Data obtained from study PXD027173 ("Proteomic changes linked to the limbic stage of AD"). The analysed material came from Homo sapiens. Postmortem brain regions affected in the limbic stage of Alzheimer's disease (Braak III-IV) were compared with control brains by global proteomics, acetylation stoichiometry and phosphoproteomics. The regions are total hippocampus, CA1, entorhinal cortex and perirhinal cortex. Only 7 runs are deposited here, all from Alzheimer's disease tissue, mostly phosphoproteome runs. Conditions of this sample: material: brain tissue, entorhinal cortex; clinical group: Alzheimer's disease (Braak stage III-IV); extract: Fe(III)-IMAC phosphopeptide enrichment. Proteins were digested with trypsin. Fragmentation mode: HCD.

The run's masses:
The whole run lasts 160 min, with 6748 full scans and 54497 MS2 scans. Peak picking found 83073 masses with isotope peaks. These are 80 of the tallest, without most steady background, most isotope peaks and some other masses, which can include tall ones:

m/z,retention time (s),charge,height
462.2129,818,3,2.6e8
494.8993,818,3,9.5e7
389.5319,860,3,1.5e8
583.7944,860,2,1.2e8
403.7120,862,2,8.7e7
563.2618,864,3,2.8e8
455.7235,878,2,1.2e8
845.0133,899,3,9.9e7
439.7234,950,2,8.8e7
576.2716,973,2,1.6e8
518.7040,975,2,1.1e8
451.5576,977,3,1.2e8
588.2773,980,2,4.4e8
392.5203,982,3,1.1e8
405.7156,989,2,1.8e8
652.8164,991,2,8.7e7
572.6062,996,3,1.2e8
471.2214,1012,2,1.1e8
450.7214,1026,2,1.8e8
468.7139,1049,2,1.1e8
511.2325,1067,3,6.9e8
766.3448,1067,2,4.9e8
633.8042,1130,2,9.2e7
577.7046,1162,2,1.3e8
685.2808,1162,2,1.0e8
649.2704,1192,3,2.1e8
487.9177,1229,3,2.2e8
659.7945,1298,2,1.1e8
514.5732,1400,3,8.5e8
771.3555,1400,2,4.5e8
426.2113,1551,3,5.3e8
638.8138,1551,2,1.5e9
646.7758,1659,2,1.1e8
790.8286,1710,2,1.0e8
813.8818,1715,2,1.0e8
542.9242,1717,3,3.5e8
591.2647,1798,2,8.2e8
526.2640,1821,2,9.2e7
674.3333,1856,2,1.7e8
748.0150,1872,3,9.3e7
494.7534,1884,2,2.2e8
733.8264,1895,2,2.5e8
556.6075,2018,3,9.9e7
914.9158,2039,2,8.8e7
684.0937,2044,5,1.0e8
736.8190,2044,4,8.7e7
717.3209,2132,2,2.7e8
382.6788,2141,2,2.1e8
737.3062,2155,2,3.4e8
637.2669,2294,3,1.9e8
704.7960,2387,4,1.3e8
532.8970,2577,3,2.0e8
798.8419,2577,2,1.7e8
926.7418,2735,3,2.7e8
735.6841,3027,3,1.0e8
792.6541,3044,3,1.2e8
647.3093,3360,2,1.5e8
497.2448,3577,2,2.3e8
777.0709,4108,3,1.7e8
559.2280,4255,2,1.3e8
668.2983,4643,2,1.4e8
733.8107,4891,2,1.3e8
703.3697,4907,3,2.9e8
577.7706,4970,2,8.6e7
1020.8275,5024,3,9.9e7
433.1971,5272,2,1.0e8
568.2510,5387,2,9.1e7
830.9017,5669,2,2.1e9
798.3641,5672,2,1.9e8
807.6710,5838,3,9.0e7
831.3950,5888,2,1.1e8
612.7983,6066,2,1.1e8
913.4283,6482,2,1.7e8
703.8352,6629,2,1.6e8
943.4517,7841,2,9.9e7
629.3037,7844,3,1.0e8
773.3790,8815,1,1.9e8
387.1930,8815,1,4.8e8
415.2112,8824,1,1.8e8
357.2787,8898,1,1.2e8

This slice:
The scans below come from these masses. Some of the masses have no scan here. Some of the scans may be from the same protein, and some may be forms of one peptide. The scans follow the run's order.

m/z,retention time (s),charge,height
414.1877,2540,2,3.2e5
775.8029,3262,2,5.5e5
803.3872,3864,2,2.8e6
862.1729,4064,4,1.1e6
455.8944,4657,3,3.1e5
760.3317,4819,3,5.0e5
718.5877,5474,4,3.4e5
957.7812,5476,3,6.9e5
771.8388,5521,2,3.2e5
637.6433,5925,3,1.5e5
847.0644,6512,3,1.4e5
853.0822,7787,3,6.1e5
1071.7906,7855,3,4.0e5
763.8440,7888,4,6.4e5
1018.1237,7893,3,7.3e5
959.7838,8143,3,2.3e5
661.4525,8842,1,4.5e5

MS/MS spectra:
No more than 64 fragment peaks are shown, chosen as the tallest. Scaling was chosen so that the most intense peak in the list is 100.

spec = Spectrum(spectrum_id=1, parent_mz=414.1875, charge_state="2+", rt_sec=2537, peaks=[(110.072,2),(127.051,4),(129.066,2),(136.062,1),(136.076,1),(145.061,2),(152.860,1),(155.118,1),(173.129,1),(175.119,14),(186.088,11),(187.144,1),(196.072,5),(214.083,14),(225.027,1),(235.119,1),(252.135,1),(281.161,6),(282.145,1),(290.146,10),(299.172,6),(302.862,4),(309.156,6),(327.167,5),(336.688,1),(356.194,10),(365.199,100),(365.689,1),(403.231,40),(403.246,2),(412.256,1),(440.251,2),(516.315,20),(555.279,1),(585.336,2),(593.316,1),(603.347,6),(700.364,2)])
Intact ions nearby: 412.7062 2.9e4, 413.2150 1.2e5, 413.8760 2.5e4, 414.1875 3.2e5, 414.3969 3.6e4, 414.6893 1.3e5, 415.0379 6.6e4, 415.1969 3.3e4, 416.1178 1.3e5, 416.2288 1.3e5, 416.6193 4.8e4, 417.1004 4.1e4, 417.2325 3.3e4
Annotated peaks:
175.119,y1
290.146,y2
403.231,y3
516.315,y4
603.347,y5
225.027,b2
585.336,y5-H2O
336.688,y6-H3PO4^2
127.051,b2-H3PO4
214.083,b3-H3PO4
327.167,b4-H3PO4
440.251,b5-H3PO4
555.279,b6-H3PO4
365.199,parent-H3PO4^2
Best hit: GS[Phospho]SLLDR, 95%
From: Tetratricopeptide repeat protein 7B (TTC7B, Q86TV6) (or a close relative)

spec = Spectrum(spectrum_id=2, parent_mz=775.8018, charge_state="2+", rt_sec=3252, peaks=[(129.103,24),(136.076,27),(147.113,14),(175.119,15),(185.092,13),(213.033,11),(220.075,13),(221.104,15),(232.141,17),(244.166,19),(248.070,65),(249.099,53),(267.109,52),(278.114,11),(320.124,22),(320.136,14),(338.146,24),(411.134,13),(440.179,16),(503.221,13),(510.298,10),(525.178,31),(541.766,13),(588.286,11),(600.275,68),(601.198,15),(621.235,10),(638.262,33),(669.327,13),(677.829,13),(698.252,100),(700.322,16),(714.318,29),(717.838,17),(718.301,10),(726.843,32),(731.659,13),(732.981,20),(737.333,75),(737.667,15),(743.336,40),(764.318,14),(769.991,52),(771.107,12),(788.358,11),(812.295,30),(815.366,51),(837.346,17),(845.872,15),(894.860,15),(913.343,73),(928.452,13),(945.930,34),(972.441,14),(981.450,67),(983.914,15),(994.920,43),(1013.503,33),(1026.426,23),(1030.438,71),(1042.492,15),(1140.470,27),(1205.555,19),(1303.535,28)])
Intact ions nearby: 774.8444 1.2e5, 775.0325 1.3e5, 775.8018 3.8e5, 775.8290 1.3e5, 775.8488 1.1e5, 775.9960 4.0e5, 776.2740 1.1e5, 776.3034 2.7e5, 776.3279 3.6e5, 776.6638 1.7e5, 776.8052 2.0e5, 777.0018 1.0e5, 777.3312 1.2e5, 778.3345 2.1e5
Annotated peaks:
175.119,y1
232.141,y2
601.198,y5
698.252,y6
812.295,y7
913.343,y8
1026.426,y9
1140.470,y10
1303.535,y11
248.070,b2
411.134,b3
525.178,b4
638.262,b5
503.221,y5-H3PO4
600.275,y6-H3PO4
714.318,y7-H3PO4
815.366,y8-H3PO4
928.452,y9-H3PO4
1042.492,y10-H3PO4
1205.555,y11-H3PO4
621.235,b5-NH3
220.075,a2
185.092,internal PS
278.114,internal YN
136.076,imm(Y)
Best hit: SC[Carbamidomethyl]YNLTNPSDS[Phospho]GR, 75%; else SC[Carbamidomethyl]YNLTNPS[Phospho]DSGR, 20%
From: Tetratricopeptide repeat protein 7B (TTC7B, Q86TV6)

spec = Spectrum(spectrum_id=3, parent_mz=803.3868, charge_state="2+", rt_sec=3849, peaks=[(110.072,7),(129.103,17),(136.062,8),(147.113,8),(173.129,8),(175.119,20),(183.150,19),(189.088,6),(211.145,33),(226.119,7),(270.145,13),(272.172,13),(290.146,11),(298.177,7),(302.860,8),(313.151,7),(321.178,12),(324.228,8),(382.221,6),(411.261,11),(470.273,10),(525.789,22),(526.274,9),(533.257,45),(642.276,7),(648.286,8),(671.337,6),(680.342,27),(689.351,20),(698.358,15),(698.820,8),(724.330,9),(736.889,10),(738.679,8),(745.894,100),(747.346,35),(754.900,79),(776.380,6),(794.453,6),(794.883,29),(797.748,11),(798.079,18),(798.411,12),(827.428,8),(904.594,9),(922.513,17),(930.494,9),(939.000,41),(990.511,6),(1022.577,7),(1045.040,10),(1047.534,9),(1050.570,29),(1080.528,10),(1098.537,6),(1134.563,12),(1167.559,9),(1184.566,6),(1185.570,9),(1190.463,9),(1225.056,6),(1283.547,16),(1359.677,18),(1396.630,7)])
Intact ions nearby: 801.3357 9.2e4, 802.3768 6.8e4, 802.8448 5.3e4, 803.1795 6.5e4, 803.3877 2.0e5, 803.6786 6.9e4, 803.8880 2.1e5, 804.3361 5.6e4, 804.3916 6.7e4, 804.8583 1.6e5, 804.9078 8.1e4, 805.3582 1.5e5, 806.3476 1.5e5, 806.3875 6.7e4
Annotated peaks:
175.119,y1
290.146,y2
526.274,y4
211.145,b2
324.228,b3
411.261,b4
1184.566,y11-H3PO4
183.150,a2
110.072,imm(H)
Best hit: LPISSSTS[Phospho]NLHVDR, 30%; else LPISSS[Phospho]TSNLHVDR, 25%; else LPISS[Phospho]STSNLHVDR, 20%; else LPISSST[Phospho]SNLHVDR, 15%
From: Tetratricopeptide repeat protein 7B (TTC7B, Q86TV6)

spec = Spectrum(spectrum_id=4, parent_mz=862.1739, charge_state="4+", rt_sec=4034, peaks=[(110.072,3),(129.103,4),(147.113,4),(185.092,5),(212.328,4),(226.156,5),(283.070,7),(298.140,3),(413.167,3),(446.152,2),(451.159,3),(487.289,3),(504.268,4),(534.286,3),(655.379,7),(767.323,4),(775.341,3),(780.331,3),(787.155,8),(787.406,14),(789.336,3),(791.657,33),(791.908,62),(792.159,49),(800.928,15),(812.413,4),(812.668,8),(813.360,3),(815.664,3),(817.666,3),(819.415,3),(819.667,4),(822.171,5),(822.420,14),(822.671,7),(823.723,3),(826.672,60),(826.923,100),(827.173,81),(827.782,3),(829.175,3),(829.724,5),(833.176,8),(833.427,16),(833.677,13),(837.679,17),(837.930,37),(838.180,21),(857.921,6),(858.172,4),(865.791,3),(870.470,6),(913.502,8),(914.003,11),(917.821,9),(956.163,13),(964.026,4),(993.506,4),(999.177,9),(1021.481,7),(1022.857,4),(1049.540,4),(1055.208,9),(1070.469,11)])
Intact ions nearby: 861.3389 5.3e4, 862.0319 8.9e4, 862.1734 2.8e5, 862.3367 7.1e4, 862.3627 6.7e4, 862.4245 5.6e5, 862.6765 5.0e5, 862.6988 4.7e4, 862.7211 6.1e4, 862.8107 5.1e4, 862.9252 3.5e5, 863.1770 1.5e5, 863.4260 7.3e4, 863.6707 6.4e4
Annotated peaks:
147.113,y1
487.289,y5
655.379,y7
870.470,y9
504.268,y10^2
800.928,y16^2
534.286,y16^3
913.502,y18^2
964.026,y19^2
283.070,b2
451.159,b4
129.103,y1-H2O
185.092,b2-H3PO4
110.072,imm(H)
914.003,y18^2+i
Best hit: T[Phospho]TPAEN[Deamidated]GVNHTTTLTPKPPSQALHSQPAPGSVK as its M+1 isotope, 65%; else T[Phospho]TPAENGVN[Deamidated]HTTTLTPKPPSQALHSQPAPGSVK as its M+1 isotope, 10%; else TT[Phospho]PAENGVNHTTTLTPKPPSQALHSQPAPGSVK as its M+2 isotope, 10%
From: 1-phosphatidylinositol 4,5-bisphosphate phosphodiesterase beta-1 (PLCB1, Q9NQ66)

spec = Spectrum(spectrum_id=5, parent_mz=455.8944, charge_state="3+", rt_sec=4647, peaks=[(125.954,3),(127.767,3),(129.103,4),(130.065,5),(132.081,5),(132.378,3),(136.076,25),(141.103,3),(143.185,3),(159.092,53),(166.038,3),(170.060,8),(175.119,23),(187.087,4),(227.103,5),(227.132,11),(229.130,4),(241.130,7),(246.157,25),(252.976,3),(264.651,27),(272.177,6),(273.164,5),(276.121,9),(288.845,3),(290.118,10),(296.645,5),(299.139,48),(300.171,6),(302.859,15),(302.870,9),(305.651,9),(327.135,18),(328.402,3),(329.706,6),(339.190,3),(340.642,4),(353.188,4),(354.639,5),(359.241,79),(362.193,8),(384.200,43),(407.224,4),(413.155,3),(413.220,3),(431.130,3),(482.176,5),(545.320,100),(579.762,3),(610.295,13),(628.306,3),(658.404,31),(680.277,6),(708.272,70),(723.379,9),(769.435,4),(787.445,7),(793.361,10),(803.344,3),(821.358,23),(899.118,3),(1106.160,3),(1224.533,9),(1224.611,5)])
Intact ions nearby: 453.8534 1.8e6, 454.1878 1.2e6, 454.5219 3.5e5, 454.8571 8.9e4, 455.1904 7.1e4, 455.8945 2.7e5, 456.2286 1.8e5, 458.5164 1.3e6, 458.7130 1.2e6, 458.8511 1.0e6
Annotated peaks: no assignments
Best hit: unidentified

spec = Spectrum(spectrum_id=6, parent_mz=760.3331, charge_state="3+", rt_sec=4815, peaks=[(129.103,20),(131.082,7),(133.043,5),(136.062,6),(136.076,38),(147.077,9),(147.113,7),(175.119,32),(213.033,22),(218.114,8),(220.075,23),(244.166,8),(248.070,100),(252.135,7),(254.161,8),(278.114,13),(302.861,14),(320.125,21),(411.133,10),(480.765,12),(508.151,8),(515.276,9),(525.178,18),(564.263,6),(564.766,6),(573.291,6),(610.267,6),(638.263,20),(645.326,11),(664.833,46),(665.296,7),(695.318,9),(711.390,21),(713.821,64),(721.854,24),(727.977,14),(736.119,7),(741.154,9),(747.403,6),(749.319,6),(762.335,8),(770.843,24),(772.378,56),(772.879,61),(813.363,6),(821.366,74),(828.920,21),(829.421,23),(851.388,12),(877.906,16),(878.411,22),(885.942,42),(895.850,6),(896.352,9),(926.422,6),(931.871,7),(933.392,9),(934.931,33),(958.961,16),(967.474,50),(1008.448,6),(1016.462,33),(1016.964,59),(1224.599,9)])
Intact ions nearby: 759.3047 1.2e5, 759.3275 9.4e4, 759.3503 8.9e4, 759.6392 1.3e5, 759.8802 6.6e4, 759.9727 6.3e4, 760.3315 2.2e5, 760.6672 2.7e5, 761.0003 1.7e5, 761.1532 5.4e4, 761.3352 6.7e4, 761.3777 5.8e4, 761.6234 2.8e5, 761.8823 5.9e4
Annotated peaks:
175.119,y1
747.403,y7
480.765,y9^2
564.263,y10^2
665.296,y12^2
713.821,y13^2
770.843,y14^2
821.366,y15^2
877.906,y16^2
934.931,y17^2
1016.462,y18^2
248.070,b2
411.133,b3
525.178,b4
638.263,b5
515.276,y10-H3PO4^2
664.833,y13-H3PO4^2
721.854,y14-H3PO4^2
762.335,y14-NH3^2
772.378,y15-H3PO4^2
828.920,y16-H3PO4^2
885.942,y17-H3PO4^2
926.422,y17-NH3^2
967.474,y18-H3PO4^2
508.151,b4-NH3
220.075,a2
610.267,a5
278.114,internal YN
133.043,imm(C(cam))
136.076,imm(Y)
564.766,y10^2+i
772.879,y15-H3PO4^2+i
829.421,y16-H3PO4^2+i
878.411,y16^2+i
1016.964,y18^2+i
Best hit: SC[Carbamidomethyl]YNLTNPSDS[Phospho]GRGSSLLDR, 95%
From: Tetratricopeptide repeat protein 7B (TTC7B, Q86TV6)

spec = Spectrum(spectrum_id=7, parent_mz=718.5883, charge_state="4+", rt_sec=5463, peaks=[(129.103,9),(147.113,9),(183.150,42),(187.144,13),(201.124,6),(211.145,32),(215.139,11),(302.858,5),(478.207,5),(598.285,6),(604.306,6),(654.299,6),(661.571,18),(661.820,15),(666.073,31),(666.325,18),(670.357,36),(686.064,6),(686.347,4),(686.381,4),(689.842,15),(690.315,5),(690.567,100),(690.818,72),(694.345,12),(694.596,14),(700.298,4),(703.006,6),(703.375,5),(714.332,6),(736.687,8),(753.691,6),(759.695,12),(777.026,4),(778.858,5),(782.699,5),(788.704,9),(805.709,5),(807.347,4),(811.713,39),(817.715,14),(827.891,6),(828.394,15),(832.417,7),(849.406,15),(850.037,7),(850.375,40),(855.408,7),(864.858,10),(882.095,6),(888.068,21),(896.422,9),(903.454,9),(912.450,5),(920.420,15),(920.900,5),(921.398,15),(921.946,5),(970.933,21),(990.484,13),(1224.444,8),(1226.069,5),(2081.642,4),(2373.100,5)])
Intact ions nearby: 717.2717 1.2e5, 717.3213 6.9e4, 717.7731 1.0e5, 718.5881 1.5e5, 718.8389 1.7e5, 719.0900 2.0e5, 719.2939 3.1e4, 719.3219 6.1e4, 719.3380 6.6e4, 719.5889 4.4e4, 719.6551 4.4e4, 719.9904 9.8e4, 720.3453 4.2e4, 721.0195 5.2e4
Annotated peaks:
147.113,y1
700.298,y5
912.450,y7
827.891,y13^2
896.422,y14^2
850.037,y21^3
690.315,y23^4
211.145,b2
811.713,b21^3
129.103,y1-H2O
183.150,a2
714.332,parent-NH3^4
Best hit: LPISSSTS[Phospho]NLHVDREQDVITC[Carbamidomethyl]YEK, 25%; else LPIS[Phospho]SSTSNLHVDREQDVITC[Carbamidomethyl]YEK, 20%; else LPISS[Phospho]STSNLHVDREQDVITC[Carbamidomethyl]YEK, 20%; else LPISSS[Phospho]TSNLHVDREQDVITC[Carbamidomethyl]YEK, 15%
From: Tetratricopeptide repeat protein 7B (TTC7B, Q86TV6), if the peptide is right

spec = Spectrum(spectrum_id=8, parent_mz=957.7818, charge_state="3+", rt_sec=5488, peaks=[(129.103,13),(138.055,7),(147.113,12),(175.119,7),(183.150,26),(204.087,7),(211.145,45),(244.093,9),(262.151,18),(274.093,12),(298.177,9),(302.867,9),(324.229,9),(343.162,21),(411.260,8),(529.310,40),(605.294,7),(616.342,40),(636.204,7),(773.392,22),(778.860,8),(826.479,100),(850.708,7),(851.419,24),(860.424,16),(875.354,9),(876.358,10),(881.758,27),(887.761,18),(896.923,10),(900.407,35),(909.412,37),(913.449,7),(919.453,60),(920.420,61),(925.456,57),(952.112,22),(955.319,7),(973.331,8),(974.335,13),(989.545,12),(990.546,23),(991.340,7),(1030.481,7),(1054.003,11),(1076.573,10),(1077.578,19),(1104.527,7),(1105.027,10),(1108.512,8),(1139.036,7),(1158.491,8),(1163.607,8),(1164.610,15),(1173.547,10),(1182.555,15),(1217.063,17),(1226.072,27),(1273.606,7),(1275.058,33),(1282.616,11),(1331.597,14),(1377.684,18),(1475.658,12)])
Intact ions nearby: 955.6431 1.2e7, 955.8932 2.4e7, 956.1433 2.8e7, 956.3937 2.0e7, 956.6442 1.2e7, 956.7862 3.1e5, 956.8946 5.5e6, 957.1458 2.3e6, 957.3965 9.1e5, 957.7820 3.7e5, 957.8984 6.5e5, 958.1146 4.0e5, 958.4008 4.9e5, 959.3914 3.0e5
Annotated peaks:
147.113,y1
211.145,b2
324.229,b3
411.260,b4
1217.063,b21^2
129.103,y1-H2O
183.150,a2
952.112,parent-NH3^3
Best hit: LPISSSTSNLHVDREQDVIT[Phospho]C[Carbamidomethyl]YEK, 35%; else LPISSSTSNLHVDREQDVITC[Carbamidomethyl]Y[Phospho]EK, 20%; else LPISS[Phospho]STSNLHVDREQDVITC[Carbamidomethyl]YEK, 10%; else LPISSS[Phospho]TSNLHVDREQDVITC[Carbamidomethyl]YEK, 10%
From: Tetratricopeptide repeat protein 7B (TTC7B, Q86TV6), if the peptide is right

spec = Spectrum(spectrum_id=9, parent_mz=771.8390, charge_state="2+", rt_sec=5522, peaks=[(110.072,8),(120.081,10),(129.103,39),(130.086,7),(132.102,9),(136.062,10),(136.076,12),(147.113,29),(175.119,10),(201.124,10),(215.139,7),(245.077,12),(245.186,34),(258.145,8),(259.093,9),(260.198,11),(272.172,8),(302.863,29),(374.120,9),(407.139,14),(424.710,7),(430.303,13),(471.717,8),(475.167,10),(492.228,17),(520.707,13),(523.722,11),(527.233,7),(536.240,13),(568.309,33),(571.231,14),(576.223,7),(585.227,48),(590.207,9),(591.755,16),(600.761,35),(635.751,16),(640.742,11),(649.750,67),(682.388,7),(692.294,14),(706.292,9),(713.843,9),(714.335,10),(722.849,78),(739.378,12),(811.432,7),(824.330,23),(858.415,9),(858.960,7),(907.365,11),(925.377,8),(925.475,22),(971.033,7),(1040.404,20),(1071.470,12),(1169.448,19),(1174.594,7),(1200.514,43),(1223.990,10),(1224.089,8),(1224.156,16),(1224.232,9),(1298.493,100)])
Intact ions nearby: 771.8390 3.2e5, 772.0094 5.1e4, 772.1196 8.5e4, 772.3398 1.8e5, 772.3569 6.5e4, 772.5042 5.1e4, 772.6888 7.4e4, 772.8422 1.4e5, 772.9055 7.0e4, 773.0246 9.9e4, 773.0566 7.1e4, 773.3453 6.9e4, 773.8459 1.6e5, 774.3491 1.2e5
Annotated peaks:
132.102,y1
245.186,y2
1174.594,y10
824.330,b7
925.377,b8
1040.404,b9
520.707,b9^2
1169.448,b10
585.227,b10^2
1298.493,b11
649.750,b11^2
706.292,b12^2
907.365,b8-H2O
471.717,b9-H3PO4^2
1071.470,b10-H3PO4
536.240,b10-H3PO4^2
576.223,b10-H2O^2
1200.514,b11-H3PO4
600.761,b11-H3PO4^2
640.742,b11-H2O^2
722.849,parent-H3PO4^2
215.139,internal LT
245.077,internal DE
259.093,internal EE
374.120,internal DEE
475.167,internal TDEE
Best hit: S[Phospho]NSGRELTDEEIL, 90%; else SNS[Phospho]GRELTDEEIL, 5%
From: WD repeat-containing protein 44 (WDR44, Q5JSH3)

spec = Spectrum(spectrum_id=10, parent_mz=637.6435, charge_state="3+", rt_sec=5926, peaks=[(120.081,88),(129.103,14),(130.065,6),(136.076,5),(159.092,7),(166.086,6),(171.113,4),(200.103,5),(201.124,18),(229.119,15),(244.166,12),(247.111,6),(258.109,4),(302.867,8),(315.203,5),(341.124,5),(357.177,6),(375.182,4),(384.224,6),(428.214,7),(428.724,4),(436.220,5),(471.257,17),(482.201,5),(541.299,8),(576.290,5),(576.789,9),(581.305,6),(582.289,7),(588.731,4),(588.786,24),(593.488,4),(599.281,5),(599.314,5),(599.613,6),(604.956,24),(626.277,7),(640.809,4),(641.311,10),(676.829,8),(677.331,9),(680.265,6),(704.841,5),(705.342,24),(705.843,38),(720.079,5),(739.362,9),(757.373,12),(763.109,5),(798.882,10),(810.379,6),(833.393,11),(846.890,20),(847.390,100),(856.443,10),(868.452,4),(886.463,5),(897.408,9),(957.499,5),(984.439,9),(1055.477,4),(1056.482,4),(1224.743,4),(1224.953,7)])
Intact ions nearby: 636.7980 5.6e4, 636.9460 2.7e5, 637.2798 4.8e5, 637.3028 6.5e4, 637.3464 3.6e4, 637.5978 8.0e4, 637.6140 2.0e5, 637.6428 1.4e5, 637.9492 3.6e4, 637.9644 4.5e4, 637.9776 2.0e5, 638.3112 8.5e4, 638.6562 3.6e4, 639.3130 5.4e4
Annotated peaks:
244.166,y2
315.203,y3
482.201,y4
810.379,y7
897.408,y8
984.439,y9
1055.477,y10
229.119,b2
357.177,b3
428.214,b4
541.299,b5
757.373,b7
856.443,b8
129.103,y1-H2O
384.224,y4-H3PO4
471.257,y5-H3PO4
599.314,y6-H3PO4
680.265,y6-NH3
886.463,y9-H3PO4
957.499,y10-H3PO4
833.393,y16-NH3^2
739.362,b7-H2O
201.124,a2
1056.482,y10+i
Best hit: VEQALSEVASSLQSS[Phospho]APK, 95%
From: Tetratricopeptide repeat protein 7B (TTC7B, Q86TV6)

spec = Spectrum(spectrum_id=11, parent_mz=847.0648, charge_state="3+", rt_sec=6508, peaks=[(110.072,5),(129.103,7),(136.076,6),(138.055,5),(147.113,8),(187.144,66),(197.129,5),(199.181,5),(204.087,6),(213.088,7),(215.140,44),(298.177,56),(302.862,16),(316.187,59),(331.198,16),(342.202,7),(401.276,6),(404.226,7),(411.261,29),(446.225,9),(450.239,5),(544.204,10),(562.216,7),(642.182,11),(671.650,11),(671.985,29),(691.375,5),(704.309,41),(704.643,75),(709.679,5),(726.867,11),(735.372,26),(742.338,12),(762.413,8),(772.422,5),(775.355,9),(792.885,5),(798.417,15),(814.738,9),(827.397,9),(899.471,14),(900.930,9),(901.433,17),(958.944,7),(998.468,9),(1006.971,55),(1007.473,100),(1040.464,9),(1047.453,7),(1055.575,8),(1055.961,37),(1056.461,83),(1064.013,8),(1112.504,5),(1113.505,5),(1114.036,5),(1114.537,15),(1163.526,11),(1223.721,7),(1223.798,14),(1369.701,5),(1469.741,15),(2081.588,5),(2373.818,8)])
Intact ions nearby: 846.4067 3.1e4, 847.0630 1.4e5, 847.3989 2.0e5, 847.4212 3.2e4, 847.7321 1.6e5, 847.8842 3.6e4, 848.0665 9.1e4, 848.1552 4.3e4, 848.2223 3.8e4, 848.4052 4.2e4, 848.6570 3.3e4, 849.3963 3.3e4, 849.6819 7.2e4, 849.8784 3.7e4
Annotated peaks:
404.226,y4
691.375,y7
762.413,y8
899.471,y9
450.239,y9^2
1469.741,y15
735.372,y15^2
792.885,y16^2
1055.961,y20^2
1112.504,y21^2
215.140,b2
316.187,b3
827.397,y17-H3PO4^2
900.930,y18-H3PO4^2
1006.971,y20-H3PO4^2
1047.453,y20-NH3^2
1114.036,y22-H3PO4^2
197.129,b2-H2O
298.177,b3-H2O
411.261,b4-H2O
187.144,a2
213.088,internal PD
642.182,internal PDFS[Phospho]D
110.072,imm(H)
901.433,y18-H3PO4^2+i
1007.473,y20-H3PO4^2+i
1056.461,y20^2+i
Best hit: TITLPDFS[Phospho]DPETGSVHATSVAASR, 90%
From: Tetratricopeptide repeat protein 7B (TTC7B, Q86TV6)

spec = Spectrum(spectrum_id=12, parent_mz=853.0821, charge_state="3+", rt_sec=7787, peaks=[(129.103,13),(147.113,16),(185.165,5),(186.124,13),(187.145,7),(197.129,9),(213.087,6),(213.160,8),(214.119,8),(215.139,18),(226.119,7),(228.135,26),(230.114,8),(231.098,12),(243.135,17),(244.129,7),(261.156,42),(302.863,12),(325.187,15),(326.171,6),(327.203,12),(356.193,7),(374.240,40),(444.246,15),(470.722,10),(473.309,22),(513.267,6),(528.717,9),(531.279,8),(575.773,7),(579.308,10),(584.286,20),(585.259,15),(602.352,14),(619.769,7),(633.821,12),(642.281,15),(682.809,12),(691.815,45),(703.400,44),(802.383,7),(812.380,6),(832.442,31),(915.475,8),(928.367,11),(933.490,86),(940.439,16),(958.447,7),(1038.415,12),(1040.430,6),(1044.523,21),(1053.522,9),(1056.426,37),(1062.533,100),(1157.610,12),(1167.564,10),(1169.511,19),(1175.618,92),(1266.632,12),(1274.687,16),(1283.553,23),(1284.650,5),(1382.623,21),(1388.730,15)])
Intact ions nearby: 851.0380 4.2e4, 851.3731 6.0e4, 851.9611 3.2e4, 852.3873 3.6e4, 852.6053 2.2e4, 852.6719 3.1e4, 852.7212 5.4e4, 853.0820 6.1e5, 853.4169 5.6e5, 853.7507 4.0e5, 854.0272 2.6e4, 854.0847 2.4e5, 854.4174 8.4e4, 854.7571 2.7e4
Annotated peaks:
147.113,y1
261.156,y2
374.240,y3
473.309,y4
602.352,y5
703.400,y6
832.442,y7
933.490,y8
1062.533,y9
1175.618,y10
1274.687,y11
1388.730,y12
215.139,b2
444.246,b4
531.279,b5
928.367,b8
1056.426,b9
1169.511,b10
1283.553,b11
1382.623,b12
129.103,y1-H2O
244.129,y2-NH3
915.475,y8-H2O
1044.523,y9-H2O
1157.610,y10-H2O
579.308,y10-H2O^2
197.129,b2-H2O
325.187,b3-H2O
326.171,b3-NH3
513.267,b5-H2O
958.447,b9-H3PO4
1038.415,b9-H2O
1284.650,b12-H3PO4
187.145,a2
185.165,internal VL-CO
186.124,internal NV-CO
213.087,internal TE-H2O
213.160,internal VL
214.119,internal NV
228.135,internal LN
230.114,internal TQ
231.098,internal TE
243.135,internal LE
327.203,internal LNV
356.193,internal QLN
Best hit: LTQTSS[Phospho]TEQLNVLETETEVLNK, 55%; else LTQTSST[Phospho]EQLNVLETETEVLNK, 35%; else LTQTS[Phospho]STEQLNVLETETEVLNK, 5%
From: WD repeat-containing protein 44 (WDR44, Q5JSH3)

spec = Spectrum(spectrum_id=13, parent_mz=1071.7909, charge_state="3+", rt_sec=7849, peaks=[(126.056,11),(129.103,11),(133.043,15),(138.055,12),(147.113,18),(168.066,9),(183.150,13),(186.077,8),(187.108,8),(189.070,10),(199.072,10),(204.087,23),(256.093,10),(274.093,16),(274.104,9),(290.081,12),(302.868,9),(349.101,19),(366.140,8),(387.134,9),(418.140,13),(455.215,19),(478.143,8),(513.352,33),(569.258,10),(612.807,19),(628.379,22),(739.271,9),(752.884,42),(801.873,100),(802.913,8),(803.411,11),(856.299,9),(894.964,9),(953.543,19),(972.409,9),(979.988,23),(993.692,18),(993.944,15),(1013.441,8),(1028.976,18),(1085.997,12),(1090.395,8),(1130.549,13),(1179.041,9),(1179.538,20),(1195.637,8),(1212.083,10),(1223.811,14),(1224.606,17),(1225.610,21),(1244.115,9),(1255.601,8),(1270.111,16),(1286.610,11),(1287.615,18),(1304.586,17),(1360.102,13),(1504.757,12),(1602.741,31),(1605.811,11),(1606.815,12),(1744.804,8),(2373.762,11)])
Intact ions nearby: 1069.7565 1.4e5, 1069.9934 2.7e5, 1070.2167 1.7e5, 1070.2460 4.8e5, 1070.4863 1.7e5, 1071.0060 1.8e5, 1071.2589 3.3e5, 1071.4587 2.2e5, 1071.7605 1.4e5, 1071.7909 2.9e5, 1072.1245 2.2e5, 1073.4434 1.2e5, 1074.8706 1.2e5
Annotated peaks:
147.113,y1
513.352,y4
628.379,y5
953.543,y8
1602.741,y13
801.873,y13^2
1028.976,y17^2
1179.538,y19^2
1304.586,y21^2
189.070,b2
349.101,b3
478.143,b4
856.299,b7
129.103,y1-H2O
1504.757,y13-H3PO4
752.884,y13-H3PO4^2
979.988,y17-H3PO4^2
1130.549,y19-H3PO4^2
1212.083,y20-H3PO4^2
1255.601,y21-H3PO4^2
1360.102,y22-NH3^2
290.081,internal C[Carbamidomethyl]E
418.140,internal C[Carbamidomethyl]EQ
455.215,internal N[Deamidated]PLE
133.043,imm(C(cam))
Best hit: GMC[Carbamidomethyl]EQSYWN[Deamidated]PLEDPPC[Carbamidomethyl]QS[Phospho]PLDDPLRK, 50%; else GMC[Carbamidomethyl]EQSYWNPLEDPPC[Carbamidomethyl]QS[Phospho]PLDDPLRK as its M+1 isotope, 40%
From: Tetratricopeptide repeat protein 7B (TTC7B, Q86TV6)

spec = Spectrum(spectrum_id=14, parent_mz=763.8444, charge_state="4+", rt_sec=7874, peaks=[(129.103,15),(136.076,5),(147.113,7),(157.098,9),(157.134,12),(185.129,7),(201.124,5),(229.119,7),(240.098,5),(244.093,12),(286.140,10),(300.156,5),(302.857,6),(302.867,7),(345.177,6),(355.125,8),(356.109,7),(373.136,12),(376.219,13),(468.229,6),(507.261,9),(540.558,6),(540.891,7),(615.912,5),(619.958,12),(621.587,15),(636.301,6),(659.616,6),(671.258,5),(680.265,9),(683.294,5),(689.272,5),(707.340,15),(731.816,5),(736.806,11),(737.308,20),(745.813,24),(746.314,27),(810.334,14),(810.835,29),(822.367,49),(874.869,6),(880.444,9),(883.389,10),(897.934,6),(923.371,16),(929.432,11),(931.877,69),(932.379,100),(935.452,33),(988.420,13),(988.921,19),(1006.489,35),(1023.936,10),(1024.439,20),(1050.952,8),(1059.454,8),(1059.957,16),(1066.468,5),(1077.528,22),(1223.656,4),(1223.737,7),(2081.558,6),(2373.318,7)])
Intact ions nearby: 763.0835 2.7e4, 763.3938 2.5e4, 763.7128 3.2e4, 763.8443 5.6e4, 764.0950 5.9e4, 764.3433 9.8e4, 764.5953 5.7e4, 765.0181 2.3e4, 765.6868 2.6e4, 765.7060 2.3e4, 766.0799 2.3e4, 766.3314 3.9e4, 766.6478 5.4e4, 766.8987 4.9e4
Annotated peaks:
147.113,y1
376.219,y3
507.261,y4
636.301,y5
707.340,y6
822.367,y7
935.452,y8
468.229,y8^2
1006.489,y9
1077.528,y10
731.816,y27^4
345.177,b3
689.272,b13^2
745.813,b14^2
810.334,b15^2
540.558,b15^3
931.877,b17^2
621.587,b17^3
988.420,b18^2
1023.936,b19^2
1059.454,b20^2
129.103,y1-H2O
680.265,b13-H2O^2
736.806,b14-H2O^2
923.371,b17-NH3^2
1050.952,b20-NH3^2
157.134,internal LA-CO
185.129,internal LA
201.124,internal DL-CO
229.119,internal DL
244.093,internal QD
300.156,internal DLA
355.125,internal EQD-H2O
373.136,internal EQD
540.891,b15^3+i
737.308,b14-H2O^2+i
746.314,b14^2+i
932.379,b17^2+i
988.921,b18^2+i
1024.439,b19^2+i
1059.957,b20^2+i
Best hit: KSEPSS[Phospho]PDHGSSTIEQDLAALDAEMTQK, 55%; else KSEPS[Phospho]SPDHGSSTIEQDLAALDAEMTQK, 25%; else KSEPSSPDHGS[Phospho]STIEQDLAALDAEMTQK, 10%; else KSEPSSPDHGSS[Phospho]TIEQDLAALDAEMTQK, 5%
From: 1-phosphatidylinositol 4,5-bisphosphate phosphodiesterase beta-1 (PLCB1, Q9NQ66)

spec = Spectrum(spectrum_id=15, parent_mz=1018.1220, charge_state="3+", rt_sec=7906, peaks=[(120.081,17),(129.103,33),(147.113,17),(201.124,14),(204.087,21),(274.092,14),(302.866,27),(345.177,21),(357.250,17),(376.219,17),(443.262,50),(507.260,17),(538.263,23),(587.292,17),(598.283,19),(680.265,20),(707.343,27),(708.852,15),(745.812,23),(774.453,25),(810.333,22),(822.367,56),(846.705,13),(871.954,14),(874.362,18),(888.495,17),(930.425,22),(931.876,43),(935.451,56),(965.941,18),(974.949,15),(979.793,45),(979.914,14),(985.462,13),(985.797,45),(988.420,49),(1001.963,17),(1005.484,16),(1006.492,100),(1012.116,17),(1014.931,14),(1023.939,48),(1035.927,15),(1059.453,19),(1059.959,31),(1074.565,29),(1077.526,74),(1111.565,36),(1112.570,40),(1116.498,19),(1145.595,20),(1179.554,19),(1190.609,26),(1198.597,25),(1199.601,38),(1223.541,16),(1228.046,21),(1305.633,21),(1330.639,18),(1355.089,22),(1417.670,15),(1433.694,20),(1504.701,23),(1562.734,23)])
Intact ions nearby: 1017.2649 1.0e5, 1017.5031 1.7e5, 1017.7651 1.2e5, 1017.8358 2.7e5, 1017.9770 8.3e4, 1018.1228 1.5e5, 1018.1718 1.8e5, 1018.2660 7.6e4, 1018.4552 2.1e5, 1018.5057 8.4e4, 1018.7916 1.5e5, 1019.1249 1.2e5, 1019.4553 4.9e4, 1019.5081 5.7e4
Annotated peaks:
147.113,y1
376.219,y3
507.260,y4
707.343,y6
822.367,y7
935.451,y8
1006.492,y9
1077.526,y10
1190.609,y11
1305.633,y12
1433.694,y13
1562.734,y14
345.177,b3
745.812,b14^2
810.333,b15^2
874.362,b16^2
931.876,b17^2
988.420,b18^2
1023.939,b19^2
1059.453,b20^2
129.103,y1-H2O
587.292,y11-NH3^2
598.283,b6-H3PO4
680.265,b13-H2O^2
979.914,b18-NH3^2
974.949,b19-H3PO4^2
1014.931,b19-H2O^2
985.462,parent-H3PO4^3
1012.116,parent-H2O^3
985.797,parent-H3PO4^3+i
1059.959,b20^2+i
Best hit: KSEPSS[Phospho]PDHGSSTIEQDLAALDAEMTQK, 55%; else KSEPS[Phospho]SPDHGSSTIEQDLAALDAEMTQK, 25%; else KSEPSSPDHGS[Phospho]STIEQDLAALDAEMTQK, 5%; else KSEPSSPDHGSS[Phospho]TIEQDLAALDAEMTQK, 5%
From: 1-phosphatidylinositol 4,5-bisphosphate phosphodiesterase beta-1 (PLCB1, Q9NQ66)

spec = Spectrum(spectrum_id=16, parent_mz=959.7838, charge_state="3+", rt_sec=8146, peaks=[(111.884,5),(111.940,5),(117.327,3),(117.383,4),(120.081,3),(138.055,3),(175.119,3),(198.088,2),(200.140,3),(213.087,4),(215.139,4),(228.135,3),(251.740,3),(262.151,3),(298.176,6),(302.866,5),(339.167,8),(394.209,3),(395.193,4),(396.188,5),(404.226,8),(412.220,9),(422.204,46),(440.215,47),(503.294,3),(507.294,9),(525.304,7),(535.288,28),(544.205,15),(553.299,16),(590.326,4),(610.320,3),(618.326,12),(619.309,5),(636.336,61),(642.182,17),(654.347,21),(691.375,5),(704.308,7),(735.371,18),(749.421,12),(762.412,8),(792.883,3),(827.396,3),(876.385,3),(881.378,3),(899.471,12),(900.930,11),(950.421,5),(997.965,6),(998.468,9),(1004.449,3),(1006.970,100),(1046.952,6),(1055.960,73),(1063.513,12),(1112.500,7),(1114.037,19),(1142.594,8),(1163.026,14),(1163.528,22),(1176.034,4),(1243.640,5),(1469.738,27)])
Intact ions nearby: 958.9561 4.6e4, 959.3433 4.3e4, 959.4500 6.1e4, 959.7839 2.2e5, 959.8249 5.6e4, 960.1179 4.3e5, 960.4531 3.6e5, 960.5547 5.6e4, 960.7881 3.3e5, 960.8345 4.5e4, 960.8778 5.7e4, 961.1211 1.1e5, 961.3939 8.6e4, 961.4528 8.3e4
Compared with scan 11, the neutral mass is about 338.16 Da heavier. Shared peaks include that scan's y7, y8, y9, y15, y15^2, y16^2, y20^2 and y21^2. Shifted by that mass: that scan's b2 to 553.299 (b5 here), b3 to 654.347 (b6 here).
Annotated peaks:
175.119,y1
262.151,y2
404.226,y4
503.294,y5
590.326,y6
691.375,y7
762.412,y8
899.471,y9
1142.594,y12
1243.640,y13
1469.738,y15
735.371,y15^2
792.883,y16^2
876.385,y17^2
1055.960,y20^2
1112.500,y21^2
1163.026,y22^2
339.167,b3
440.215,b4
553.299,b5
654.347,b6
827.396,y17-H3PO4^2
900.930,y18-H3PO4^2
1006.970,y20-H3PO4^2
1046.952,y20-H2O^2
1063.513,y21-H3PO4^2
1114.037,y22-H3PO4^2
422.204,b4-H2O
535.288,b5-H2O
636.336,b6-H2O
749.421,b7-H2O
412.220,a4
525.304,a5
200.140,internal LN-CO
213.087,internal PD
215.139,internal TI
228.135,internal LN
642.182,internal PDFS[Phospho]D
120.081,imm(F)
1163.528,y22^2+i
Best hit: [Gln->pyro-Glu]-QLNTITLPDFS[Phospho]DPETGSVHATSVAASR, 99%
From: Tetratricopeptide repeat protein 7B (TTC7B, Q86TV6)

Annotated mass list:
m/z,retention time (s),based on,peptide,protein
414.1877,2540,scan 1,GS[Phospho]SLLDR,TTC7B (or a close relative)
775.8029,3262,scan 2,SC[Carbamidomethyl]YNLTNPSDS[Phospho]GR (site uncertain),TTC7B
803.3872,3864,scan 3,LPISSSTS[Phospho]NLHVDR (site uncertain),TTC7B
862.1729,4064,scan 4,T[Phospho]TPAEN[Deamidated]GVNHTTTLTPKPPSQALHSQPAPGSVK as its M+1 isotope (modification uncertain),PLCB1
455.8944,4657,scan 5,unknown,-
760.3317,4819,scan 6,SC[Carbamidomethyl]YNLTNPSDS[Phospho]GRGSSLLDR,TTC7B
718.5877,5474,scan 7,LPISSSTS[Phospho]NLHVDREQDVITC[Carbamidomethyl]YEK (only a guess),"TTC7B, if the peptide is right"
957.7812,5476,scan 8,LPISSSTSNLHVDREQDVIT[Phospho]C[Carbamidomethyl]YEK (only a guess),"TTC7B, if the peptide is right"
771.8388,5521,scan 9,S[Phospho]NSGRELTDEEIL (site uncertain),WDR44
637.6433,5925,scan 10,VEQALSEVASSLQSS[Phospho]APK,TTC7B
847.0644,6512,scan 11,TITLPDFS[Phospho]DPETGSVHATSVAASR,TTC7B
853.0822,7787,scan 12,LTQTSS[Phospho]TEQLNVLETETEVLNK (site uncertain),WDR44
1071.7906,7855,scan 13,GMC[Carbamidomethyl]EQSYWN[Deamidated]PLEDPPC[Carbamidomethyl]QS[Phospho]PLDDPLRK (uncertain),TTC7B
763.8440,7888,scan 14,KSEPSS[Phospho]PDHGSSTIEQDLAALDAEMTQK (site uncertain),PLCB1
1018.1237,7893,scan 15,KSEPSS[Phospho]PDHGSSTIEQDLAALDAEMTQK (site uncertain),PLCB1
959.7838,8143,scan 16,[Gln->pyro-Glu]-QLNTITLPDFS[Phospho]DPETGSVHATSVAASR,TTC7B
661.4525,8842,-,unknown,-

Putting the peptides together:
- Scans 1, 2, 3, 6, 10, 11, 13 and 16: 8 peptides of Tetratricopeptide repeat protein 7B (TTC7B, Q86TV6). These scans cover residues 155-168, 272-297, 615-634 and 641-685 of its 843 residues. 1 of the peptides could also come from a close relative. Scans 7 and 8 may belong here too.
- Scans 4, 14 and 15: 2 peptides of 1-phosphatidylinositol 4,5-bisphosphate phosphodiesterase beta-1 (PLCB1, Q9NQ66). These scans cover residues 857-889 and 977-1004 of its 1216 residues.
- Scans 9 and 12: 2 peptides of WD repeat-containing protein 44 (WDR44, Q5JSH3). These scans cover residues 157-178 and 342-354 of its 913 residues.